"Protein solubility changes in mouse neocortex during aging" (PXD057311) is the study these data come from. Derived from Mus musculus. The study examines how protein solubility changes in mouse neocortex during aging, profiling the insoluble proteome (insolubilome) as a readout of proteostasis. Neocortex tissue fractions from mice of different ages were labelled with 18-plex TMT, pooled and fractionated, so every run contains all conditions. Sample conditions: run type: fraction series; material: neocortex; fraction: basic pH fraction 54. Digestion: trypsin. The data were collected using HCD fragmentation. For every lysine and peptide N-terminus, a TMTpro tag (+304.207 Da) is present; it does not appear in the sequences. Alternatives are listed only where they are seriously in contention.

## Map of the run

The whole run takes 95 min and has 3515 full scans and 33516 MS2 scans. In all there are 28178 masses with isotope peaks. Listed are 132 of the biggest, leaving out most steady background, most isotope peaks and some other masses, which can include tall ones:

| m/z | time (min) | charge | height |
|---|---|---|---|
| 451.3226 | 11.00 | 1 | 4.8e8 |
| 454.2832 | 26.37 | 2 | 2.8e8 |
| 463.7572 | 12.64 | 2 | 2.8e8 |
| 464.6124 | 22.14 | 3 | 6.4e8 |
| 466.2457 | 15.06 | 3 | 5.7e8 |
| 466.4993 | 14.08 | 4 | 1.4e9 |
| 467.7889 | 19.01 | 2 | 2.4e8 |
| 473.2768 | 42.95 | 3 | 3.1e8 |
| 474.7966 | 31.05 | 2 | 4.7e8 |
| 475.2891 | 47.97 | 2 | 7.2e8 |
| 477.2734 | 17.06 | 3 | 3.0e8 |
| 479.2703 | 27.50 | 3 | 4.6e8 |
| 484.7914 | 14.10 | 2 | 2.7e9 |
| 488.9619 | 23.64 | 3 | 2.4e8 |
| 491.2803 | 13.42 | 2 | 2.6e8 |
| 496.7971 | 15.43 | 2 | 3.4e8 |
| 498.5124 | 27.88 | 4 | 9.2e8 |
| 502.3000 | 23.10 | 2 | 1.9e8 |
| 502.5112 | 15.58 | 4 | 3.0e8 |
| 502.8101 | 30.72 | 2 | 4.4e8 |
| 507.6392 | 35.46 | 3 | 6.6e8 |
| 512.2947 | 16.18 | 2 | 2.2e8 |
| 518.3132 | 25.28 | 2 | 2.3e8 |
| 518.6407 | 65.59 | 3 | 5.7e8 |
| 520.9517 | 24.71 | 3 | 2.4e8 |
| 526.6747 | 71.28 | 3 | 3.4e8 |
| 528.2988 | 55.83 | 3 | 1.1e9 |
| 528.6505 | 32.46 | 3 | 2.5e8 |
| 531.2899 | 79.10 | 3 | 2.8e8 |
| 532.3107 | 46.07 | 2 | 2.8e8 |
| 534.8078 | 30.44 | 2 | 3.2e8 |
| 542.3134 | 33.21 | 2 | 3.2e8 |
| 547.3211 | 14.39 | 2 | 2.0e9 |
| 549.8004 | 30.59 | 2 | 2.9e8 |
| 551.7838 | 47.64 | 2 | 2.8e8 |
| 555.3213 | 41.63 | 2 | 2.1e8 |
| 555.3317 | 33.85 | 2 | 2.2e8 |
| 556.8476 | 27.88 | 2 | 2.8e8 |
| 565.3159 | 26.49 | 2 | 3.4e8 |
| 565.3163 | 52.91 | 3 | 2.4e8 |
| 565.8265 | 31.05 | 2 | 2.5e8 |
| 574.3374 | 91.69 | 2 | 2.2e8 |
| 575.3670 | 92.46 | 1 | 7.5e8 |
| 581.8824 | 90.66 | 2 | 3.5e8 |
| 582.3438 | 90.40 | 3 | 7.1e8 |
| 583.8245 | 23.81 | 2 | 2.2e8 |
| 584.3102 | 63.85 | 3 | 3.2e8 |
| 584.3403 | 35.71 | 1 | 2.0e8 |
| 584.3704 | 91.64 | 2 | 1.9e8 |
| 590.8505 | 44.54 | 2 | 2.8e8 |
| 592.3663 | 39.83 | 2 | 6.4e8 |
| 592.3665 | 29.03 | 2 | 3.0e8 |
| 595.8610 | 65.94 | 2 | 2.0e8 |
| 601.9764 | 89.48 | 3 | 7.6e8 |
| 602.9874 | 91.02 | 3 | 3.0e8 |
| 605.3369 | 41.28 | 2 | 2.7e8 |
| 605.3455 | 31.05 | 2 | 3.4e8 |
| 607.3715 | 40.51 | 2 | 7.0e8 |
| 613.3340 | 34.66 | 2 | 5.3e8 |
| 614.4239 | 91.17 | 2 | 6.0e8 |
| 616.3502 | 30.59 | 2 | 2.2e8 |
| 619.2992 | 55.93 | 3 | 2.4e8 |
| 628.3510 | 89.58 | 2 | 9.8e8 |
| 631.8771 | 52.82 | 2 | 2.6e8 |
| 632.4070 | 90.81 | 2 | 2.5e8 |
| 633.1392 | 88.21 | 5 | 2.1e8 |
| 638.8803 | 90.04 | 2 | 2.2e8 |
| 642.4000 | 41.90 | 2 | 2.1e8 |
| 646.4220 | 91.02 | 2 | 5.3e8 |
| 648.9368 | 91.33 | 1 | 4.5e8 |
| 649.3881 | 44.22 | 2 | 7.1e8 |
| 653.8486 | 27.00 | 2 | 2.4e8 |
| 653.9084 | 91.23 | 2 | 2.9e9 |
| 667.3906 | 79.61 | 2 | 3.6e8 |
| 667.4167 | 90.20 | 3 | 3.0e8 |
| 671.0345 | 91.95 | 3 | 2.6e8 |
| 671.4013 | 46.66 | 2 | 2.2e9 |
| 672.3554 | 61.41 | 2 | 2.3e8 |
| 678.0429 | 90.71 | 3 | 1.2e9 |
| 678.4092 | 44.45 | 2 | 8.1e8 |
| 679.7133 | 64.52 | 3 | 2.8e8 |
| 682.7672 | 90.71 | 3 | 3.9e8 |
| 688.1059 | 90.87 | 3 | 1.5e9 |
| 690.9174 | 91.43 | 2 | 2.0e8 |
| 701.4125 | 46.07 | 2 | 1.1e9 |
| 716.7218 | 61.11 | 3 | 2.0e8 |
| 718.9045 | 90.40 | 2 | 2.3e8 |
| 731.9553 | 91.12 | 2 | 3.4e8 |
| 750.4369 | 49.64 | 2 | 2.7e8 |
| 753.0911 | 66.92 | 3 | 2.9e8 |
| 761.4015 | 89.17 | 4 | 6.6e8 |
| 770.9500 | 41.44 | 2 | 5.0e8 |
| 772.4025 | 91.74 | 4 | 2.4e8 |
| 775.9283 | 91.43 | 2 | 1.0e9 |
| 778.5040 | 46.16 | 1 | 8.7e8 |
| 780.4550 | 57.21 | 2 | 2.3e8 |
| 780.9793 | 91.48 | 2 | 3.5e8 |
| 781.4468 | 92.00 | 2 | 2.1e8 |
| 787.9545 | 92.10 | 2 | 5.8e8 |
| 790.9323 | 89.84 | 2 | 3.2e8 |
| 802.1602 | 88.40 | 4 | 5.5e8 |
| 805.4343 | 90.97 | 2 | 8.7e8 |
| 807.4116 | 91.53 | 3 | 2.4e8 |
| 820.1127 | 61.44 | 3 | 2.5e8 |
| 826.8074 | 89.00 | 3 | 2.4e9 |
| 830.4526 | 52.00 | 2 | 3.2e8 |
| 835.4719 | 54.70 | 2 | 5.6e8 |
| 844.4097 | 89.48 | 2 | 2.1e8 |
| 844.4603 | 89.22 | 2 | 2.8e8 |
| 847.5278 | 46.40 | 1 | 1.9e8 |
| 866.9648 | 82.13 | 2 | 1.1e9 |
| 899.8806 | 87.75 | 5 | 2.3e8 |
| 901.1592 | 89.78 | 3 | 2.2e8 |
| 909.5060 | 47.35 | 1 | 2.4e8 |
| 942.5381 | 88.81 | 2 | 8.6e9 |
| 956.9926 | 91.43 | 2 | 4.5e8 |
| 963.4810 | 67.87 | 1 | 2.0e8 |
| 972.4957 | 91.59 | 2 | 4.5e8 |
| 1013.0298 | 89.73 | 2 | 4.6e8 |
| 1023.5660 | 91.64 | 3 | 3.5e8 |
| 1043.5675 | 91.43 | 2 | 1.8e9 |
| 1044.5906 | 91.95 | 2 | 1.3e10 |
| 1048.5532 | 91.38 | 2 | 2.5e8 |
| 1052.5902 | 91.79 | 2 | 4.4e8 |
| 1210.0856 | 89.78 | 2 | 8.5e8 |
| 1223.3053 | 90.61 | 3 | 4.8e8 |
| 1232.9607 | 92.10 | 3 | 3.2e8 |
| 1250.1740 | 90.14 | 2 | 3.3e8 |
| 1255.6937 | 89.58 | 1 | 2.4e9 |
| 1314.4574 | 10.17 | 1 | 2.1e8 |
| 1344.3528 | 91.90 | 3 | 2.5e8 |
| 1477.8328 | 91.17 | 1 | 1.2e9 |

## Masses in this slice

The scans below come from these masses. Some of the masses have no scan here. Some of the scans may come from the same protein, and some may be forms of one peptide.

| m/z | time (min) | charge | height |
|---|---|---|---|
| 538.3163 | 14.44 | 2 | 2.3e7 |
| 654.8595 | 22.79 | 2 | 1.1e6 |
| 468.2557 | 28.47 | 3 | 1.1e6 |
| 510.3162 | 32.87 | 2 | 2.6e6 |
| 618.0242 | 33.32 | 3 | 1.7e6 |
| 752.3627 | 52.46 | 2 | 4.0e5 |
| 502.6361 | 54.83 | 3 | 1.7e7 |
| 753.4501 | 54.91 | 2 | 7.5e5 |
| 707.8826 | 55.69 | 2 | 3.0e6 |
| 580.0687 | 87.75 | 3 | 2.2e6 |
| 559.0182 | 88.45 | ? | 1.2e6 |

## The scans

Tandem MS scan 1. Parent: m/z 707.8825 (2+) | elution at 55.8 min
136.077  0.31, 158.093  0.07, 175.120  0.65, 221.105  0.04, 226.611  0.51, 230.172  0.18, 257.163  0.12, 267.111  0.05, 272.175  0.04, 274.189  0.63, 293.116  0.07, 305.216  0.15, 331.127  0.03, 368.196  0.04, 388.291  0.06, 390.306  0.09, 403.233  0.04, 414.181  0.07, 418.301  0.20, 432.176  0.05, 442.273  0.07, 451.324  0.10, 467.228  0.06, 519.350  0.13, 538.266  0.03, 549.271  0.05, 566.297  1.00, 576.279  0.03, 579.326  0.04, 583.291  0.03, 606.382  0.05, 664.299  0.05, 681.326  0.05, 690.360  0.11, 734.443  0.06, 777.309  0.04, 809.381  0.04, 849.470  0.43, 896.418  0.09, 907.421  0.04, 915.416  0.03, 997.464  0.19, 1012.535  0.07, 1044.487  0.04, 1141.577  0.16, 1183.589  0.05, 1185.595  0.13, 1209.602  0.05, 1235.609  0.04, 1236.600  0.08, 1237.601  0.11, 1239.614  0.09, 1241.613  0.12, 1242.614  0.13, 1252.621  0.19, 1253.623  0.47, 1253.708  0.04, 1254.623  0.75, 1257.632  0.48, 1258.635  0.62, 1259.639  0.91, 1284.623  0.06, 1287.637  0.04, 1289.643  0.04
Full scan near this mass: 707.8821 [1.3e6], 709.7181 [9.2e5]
Explained peaks: {"566.297": "y4", "175.120": "y1", "274.189": "y2", "849.470": "b5", "136.077": "immonium Y", "418.301": "b1", "997.464": "y8", "1141.577": "b7", "305.216": "cleaved tag", "519.350": "b2", "257.163": "y2-NH3", "896.418": "y7", "390.306": "a1", "158.093": "y1-NH3", "293.116": "int YE", "1012.535": "b6", "734.443": "b4", "681.326": "y5", "606.382": "b3", "432.176": "int TSQD", "664.299": "y5-NH3", "549.271": "y4-NH3", "403.233": "y3", "809.381": "y6", "331.127": "int SQD"}
Best candidate: LTSQDYEVR
ID confidence: 99%

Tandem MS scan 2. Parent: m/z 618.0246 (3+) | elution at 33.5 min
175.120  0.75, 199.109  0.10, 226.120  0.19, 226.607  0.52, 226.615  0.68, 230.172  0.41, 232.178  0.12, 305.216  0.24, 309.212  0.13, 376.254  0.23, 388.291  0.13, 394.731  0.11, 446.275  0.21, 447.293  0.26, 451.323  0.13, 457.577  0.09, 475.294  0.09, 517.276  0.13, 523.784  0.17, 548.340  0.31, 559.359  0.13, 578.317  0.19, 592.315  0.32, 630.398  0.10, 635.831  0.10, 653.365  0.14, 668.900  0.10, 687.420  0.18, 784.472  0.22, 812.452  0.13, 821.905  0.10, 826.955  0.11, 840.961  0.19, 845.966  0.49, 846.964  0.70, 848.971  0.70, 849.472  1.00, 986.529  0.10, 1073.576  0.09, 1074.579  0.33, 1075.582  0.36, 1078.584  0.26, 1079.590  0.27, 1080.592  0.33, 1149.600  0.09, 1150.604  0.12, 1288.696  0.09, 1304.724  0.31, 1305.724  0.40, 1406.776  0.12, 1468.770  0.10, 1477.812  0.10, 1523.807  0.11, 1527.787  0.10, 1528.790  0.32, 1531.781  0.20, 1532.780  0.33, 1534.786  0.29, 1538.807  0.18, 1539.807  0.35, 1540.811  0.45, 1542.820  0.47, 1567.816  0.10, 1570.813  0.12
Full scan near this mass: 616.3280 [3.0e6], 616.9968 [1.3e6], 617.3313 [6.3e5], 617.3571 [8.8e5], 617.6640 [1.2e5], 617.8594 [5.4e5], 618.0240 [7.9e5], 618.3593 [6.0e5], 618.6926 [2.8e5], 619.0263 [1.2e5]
Explained peaks: {"175.120": "y1", "1305.724": "y9 13C", "1304.724": "y9", "548.340": "b3", "447.293": "b2", "305.216": "cleaved tag", "376.254": "b1", "517.276": "y5", "475.294": "y6 2+"}
Best candidate: AATPEEKAAAER
ID confidence: 90%

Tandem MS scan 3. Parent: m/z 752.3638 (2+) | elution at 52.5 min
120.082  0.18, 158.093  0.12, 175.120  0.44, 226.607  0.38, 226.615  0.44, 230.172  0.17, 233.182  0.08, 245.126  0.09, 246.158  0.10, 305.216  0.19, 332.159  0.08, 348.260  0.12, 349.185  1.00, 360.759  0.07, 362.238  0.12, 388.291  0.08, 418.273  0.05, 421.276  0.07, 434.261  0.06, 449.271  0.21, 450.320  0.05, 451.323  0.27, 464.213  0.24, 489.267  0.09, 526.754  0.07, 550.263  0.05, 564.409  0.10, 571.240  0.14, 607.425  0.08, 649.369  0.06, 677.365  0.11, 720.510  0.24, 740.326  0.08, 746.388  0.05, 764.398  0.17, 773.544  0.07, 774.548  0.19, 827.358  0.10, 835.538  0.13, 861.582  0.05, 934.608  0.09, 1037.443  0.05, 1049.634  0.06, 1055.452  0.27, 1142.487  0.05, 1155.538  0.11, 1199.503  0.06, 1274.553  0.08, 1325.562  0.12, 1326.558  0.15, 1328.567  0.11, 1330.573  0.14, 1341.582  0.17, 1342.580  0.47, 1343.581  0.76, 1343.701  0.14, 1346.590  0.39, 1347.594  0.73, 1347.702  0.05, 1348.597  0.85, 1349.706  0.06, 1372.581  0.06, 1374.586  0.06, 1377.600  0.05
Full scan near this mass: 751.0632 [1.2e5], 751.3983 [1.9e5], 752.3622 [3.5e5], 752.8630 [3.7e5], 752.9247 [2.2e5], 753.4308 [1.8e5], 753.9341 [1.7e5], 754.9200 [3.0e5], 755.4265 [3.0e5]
Explained peaks: {"349.185": "y3", "175.120": "y1", "1055.452": "y9", "464.213": "y4", "449.271": "b2", "305.216": "cleaved tag", "120.082": "immonium F", "764.398": "b5", "362.238": "b1", "158.093": "y1-NH3", "1155.538": "b8", "677.365": "b4", "827.358": "y7", "245.126": "y2-NH3", "740.326": "y6", "332.159": "y3-NH3", "421.276": "a2", "649.369": "a4", "746.388": "b5-H2O", "1142.487": "y10", "1037.443": "y9-H2O"}
Best candidate: GSPMSFEDSSR
ID confidence: 99%

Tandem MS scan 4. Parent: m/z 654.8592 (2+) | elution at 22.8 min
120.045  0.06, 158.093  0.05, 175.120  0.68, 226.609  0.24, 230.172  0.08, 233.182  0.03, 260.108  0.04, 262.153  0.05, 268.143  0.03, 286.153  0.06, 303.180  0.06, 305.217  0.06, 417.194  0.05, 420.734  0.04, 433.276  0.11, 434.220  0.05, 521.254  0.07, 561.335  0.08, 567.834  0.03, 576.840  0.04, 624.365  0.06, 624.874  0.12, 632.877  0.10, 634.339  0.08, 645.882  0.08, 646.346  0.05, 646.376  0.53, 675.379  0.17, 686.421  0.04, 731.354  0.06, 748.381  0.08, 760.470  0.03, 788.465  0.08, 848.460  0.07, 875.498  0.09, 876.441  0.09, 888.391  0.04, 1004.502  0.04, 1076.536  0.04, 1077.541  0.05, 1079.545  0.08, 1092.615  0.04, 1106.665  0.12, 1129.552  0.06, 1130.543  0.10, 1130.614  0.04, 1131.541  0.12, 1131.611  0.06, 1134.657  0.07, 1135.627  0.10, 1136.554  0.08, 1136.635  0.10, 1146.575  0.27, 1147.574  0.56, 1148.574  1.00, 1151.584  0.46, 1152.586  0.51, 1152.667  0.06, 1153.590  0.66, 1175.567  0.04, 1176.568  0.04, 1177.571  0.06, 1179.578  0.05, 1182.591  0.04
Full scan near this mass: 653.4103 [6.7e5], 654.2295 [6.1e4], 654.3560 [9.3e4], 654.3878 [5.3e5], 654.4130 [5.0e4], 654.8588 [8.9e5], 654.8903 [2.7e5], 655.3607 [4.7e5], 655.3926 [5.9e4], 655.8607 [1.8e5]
Explained peaks: {"175.120": "y1", "675.379": "b3", "433.276": "b1", "876.441": "y7", "875.498": "b5", "748.381": "y6", "788.465": "b4", "561.335": "b2", "634.339": "y5", "521.254": "y4", "286.153": "y2-NH3", "305.217": "cleaved tag", "731.354": "y6-NH3", "303.180": "y2", "417.194": "y3-NH3", "158.093": "y1-NH3", "646.346": "p-NH3 2+", "434.220": "y3", "760.470": "a4"}
Best candidate: QQNISMQR
ID confidence: 99%

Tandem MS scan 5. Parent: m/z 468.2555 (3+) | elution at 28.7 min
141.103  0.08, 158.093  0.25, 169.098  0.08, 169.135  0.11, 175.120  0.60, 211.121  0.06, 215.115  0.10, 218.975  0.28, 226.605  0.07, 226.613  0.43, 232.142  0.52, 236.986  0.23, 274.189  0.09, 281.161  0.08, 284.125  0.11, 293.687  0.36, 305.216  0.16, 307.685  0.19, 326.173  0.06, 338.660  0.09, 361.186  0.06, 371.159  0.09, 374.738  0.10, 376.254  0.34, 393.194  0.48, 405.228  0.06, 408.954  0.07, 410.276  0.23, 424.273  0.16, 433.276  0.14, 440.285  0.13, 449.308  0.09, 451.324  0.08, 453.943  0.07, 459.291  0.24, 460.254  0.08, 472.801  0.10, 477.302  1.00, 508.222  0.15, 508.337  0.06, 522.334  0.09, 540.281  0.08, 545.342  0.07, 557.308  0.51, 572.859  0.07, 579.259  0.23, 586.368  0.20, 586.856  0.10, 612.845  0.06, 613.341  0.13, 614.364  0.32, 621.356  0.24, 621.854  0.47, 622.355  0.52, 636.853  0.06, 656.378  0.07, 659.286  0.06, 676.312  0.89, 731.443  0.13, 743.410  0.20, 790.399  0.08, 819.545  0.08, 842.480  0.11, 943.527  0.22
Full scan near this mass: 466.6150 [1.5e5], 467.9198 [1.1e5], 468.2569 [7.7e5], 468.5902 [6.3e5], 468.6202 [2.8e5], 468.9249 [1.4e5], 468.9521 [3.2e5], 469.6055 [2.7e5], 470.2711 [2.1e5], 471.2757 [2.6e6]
Explained peaks: {"477.302": "b2", "676.312": "y6", "175.120": "y1", "393.194": "y3", "376.254": "b1", "614.364": "b3", "158.093": "y1-NH3", "459.291": "b2-H2O", "579.259": "y5", "586.368": "a3", "307.685": "b3 2+", "305.216": "cleaved tag", "508.222": "y4", "284.125": "int PAD", "449.308": "a2", "338.660": "y6 2+", "371.159": "int PADS", "169.098": "int PA", "141.103": "int PA-CO", "659.286": "y6-NH3"}
Best candidate: ATHLPADSMR
ID confidence: 99%

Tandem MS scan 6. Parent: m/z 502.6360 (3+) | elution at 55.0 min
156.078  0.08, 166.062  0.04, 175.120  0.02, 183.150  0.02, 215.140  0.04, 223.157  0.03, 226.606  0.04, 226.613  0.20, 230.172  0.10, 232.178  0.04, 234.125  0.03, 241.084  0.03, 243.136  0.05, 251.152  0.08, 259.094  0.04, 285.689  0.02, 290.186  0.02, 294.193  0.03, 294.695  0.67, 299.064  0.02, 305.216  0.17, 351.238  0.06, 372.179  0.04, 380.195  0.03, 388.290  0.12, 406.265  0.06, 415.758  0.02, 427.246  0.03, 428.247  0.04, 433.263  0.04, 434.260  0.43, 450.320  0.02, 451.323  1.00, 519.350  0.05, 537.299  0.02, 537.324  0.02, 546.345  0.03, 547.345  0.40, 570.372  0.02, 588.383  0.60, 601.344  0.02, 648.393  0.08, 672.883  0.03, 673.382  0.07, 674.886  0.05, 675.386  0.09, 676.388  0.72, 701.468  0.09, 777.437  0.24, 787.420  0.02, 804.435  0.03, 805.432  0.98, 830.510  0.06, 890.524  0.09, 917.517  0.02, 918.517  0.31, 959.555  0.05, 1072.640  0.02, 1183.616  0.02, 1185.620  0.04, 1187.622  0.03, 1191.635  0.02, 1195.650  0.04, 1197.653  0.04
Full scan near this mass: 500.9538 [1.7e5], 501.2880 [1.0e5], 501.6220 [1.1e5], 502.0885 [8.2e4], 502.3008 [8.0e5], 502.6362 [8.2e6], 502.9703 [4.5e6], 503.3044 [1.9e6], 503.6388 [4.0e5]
Explained peaks: {"451.323": "y1", "805.432": "b4", "676.388": "b3", "294.695": "y2 2+", "588.383": "y2", "434.260": "b1", "547.345": "b2", "918.517": "b5", "777.437": "a4", "305.216": "cleaved tag", "890.524": "a5", "701.468": "y3", "251.152": "int LH", "648.393": "a3", "830.510": "y4", "406.265": "a1", "351.238": "y3 2+", "519.350": "a2", "959.555": "y5", "243.136": "int IE", "372.179": "int IEE", "259.094": "int EE", "215.140": "int IE-CO", "223.157": "int LH-CO", "380.195": "int ELH", "241.084": "int EE-H2O", "570.372": "y2-H2O", "415.758": "y4 2+", "1072.640": "y6", "787.420": "b4-H2O"}
Best candidate: EIEELHK
ID confidence: 99%

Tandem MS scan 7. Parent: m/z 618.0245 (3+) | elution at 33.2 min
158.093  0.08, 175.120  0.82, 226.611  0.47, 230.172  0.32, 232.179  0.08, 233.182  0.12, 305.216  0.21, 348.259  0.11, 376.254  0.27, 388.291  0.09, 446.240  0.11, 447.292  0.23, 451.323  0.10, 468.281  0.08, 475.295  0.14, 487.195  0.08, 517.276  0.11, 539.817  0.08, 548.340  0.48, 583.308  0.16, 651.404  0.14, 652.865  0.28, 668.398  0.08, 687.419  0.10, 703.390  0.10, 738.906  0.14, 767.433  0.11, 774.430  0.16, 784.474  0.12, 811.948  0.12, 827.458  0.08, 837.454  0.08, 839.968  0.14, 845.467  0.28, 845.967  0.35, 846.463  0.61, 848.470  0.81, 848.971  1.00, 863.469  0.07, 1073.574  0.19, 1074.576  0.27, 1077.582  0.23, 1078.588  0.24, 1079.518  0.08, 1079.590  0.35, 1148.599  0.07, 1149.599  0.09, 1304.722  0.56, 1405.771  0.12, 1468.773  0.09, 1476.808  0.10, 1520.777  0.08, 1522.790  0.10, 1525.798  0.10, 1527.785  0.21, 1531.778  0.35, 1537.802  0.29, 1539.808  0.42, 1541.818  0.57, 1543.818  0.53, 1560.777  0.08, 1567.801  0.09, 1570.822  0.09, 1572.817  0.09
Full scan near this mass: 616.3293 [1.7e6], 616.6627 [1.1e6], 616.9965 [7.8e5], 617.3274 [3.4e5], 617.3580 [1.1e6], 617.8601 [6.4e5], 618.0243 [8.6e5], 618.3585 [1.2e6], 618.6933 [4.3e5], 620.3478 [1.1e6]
The same precursor as scan 2 and at about the same time. Shared peaks include scan 2's b1, b2, b3, y1, y5, y6 2+ and y9.
Explained peaks: {"175.120": "y1", "1304.722": "y9", "548.340": "b3", "652.865": "y9 2+", "376.254": "b1", "447.292": "b2", "305.216": "cleaved tag", "774.430": "b5", "475.295": "y6 2+", "738.906": "y11 2+", "1405.771": "y10", "348.259": "a1", "517.276": "y5", "446.240": "y4", "1476.808": "y11", "703.390": "y10 2+", "668.398": "b7 2+", "539.817": "y7 2+", "158.093": "y1-NH3"}
Best candidate: AATPEEKAAAER
ID confidence: 99%

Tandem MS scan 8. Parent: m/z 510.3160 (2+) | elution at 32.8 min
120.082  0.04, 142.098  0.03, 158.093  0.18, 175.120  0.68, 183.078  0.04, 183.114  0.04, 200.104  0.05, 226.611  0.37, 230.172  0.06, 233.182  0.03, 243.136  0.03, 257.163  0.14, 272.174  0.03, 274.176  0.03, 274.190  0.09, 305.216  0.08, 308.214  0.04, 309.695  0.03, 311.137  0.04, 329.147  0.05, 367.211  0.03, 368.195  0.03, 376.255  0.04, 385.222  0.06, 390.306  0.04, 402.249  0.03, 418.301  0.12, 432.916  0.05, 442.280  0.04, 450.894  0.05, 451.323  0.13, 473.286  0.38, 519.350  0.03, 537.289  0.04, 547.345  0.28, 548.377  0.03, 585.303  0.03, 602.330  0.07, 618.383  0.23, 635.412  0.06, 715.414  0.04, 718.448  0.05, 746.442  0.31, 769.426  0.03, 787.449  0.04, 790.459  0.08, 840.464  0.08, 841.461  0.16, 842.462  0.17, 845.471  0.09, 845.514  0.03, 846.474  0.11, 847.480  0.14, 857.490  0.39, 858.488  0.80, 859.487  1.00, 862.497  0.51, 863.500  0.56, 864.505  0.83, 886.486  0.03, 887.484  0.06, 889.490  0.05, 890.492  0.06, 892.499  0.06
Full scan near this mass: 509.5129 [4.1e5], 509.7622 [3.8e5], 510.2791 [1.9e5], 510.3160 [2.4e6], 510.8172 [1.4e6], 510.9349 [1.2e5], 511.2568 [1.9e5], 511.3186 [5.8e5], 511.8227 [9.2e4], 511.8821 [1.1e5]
Explained peaks: {"175.120": "y1", "473.286": "y5", "746.442": "b5", "547.345": "b2", "618.383": "b3", "158.093": "y1-NH3", "257.163": "y2-NH3", "418.301": "b1", "274.190": "y2", "305.216": "cleaved tag", "602.330": "y6", "385.222": "y4-NH3", "200.104": "int AAG", "718.448": "a5", "329.147": "int EAAG", "390.306": "a1", "519.350": "a2", "585.303": "y6-NH3", "402.249": "y4", "845.514": "b6"}
Best candidate: IEAAGVR
ID confidence: 30%
Other possibilities: LEAAGVR, 30%
Leucine and isoleucine cannot be told apart here.

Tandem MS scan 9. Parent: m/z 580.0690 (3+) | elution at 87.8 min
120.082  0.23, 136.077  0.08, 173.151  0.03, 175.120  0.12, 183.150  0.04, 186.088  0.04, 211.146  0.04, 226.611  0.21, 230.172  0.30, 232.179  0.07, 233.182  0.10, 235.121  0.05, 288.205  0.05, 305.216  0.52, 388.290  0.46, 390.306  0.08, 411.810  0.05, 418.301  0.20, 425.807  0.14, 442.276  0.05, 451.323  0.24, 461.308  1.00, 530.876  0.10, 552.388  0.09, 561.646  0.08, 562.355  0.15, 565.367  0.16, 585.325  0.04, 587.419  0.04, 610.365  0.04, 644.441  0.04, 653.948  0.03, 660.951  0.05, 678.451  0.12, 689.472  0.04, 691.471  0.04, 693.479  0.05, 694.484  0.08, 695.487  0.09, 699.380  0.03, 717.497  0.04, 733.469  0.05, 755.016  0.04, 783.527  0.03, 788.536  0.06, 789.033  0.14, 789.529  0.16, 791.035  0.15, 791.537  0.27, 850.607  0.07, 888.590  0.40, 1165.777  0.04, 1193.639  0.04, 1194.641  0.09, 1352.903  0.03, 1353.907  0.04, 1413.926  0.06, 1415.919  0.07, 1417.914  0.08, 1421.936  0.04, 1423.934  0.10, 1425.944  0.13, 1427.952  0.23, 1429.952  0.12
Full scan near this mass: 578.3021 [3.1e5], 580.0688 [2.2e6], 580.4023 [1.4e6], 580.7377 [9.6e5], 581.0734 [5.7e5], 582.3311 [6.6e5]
Explained peaks: {"305.216": "cleaved tag", "888.590": "y5", "791.537": "y4", "451.323": "y1", "418.301": "b1", "565.367": "y2", "425.807": "b2 2+", "678.451": "y3", "530.876": "b4 2+", "390.306": "a1", "850.607": "b2", "660.951": "y6 2+", "644.441": "b6 2+", "587.419": "b5 2+"}
Best candidate: LKPLLNK
ID confidence: 99%

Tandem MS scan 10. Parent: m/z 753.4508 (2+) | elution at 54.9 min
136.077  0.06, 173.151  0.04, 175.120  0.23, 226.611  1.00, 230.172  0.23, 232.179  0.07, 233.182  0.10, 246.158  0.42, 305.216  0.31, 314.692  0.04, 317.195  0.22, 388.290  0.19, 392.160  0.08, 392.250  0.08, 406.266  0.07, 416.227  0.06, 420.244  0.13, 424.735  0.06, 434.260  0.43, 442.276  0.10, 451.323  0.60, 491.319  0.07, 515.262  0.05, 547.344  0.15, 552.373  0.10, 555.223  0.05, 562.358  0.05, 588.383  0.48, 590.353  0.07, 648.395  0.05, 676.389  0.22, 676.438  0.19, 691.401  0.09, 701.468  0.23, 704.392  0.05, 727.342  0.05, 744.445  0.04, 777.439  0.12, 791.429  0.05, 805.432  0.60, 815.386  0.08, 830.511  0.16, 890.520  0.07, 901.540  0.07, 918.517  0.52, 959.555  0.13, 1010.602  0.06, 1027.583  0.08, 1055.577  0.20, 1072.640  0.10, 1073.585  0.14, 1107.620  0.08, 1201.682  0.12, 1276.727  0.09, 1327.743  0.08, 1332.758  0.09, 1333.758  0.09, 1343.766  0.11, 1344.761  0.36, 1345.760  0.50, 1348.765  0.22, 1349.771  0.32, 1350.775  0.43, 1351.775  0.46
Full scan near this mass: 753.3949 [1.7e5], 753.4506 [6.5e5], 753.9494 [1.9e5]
Same neutral mass as scan 6, at another charge and at about the same time. Recurring here: scan 6's b4, b5, y1, y2, y3, y4, y5 and y6.
Explained peaks: {"805.432": "b4", "451.323": "y1", "918.517": "b5", "588.383": "y2", "434.260": "b1", "305.216": "cleaved tag", "701.468": "y3", "676.389": "b3", "1055.577": "b6", "830.511": "y4", "547.344": "b2", "959.555": "y5", "777.439": "a4", "1072.640": "y6", "1027.583": "a6", "890.520": "a5", "406.266": "a1", "648.395": "a3", "744.445": "p-H2O 2+"}
Best candidate: EIEELHK
ID confidence: 99%

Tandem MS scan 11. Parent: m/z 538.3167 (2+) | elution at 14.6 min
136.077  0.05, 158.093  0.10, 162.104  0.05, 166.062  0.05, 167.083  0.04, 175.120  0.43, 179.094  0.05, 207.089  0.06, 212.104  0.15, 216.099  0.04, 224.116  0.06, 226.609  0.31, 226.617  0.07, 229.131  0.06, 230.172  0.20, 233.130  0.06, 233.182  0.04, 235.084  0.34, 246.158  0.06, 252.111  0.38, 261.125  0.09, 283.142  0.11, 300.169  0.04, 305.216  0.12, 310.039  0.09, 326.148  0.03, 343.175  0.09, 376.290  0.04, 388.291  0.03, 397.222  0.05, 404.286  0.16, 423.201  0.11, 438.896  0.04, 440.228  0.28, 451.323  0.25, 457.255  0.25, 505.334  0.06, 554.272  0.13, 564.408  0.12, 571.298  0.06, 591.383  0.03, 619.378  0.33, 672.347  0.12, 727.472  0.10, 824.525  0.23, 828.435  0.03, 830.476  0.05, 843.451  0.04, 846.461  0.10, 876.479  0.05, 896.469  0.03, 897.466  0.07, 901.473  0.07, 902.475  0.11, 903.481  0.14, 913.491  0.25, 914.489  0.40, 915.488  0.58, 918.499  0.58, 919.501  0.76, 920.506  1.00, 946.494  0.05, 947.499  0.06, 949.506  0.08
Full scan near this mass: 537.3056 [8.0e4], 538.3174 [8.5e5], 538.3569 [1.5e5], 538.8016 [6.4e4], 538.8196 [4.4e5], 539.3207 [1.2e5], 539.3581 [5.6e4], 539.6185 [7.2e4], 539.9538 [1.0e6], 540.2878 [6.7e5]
Explained peaks: {"175.120": "y1", "619.378": "b3", "440.228": "y4-NH3", "457.255": "y4", "404.286": "b1", "554.272": "y5-NH3", "672.347": "y6", "305.216": "cleaved tag", "283.142": "int PNA", "158.093": "y1-NH3", "343.175": "y3-NH3", "571.298": "y5", "505.334": "b2", "229.131": "y4 2+", "246.158": "y2", "830.476": "b5", "376.290": "a1", "591.383": "a3", "326.148": "int NPN"}
Best candidate: VTNPNAR
ID confidence: 98%

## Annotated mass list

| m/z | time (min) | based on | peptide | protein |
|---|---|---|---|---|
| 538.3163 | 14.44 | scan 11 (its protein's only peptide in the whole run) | VTNPNAR | Rpl32 (rests on one peptide) |
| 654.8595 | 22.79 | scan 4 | QQNISMQR | Pcm1 |
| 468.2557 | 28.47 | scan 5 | ATHLPADSMR | Usp47 |
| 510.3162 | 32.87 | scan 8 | IEAAGVR (only a guess) | Pcm1 (or a close relative), if the peptide is right |
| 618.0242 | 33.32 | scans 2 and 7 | AATPEEKAAAER | Unc13a |
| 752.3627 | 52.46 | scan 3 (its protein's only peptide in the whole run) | GSPMSFEDSSR | Ube3c (rests on one peptide) |
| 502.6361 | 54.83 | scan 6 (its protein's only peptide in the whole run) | EIEELHK | Orai2 (rests on one peptide) |
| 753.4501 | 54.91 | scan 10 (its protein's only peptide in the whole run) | EIEELHK | Orai2 (rests on one peptide) |
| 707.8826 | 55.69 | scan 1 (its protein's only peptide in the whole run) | LTSQDYEVR | Chd8 (rests on one peptide) |
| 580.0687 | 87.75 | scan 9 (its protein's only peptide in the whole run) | LKPLLNK | Pou3f1 (or a close relative) (rests on one peptide) |
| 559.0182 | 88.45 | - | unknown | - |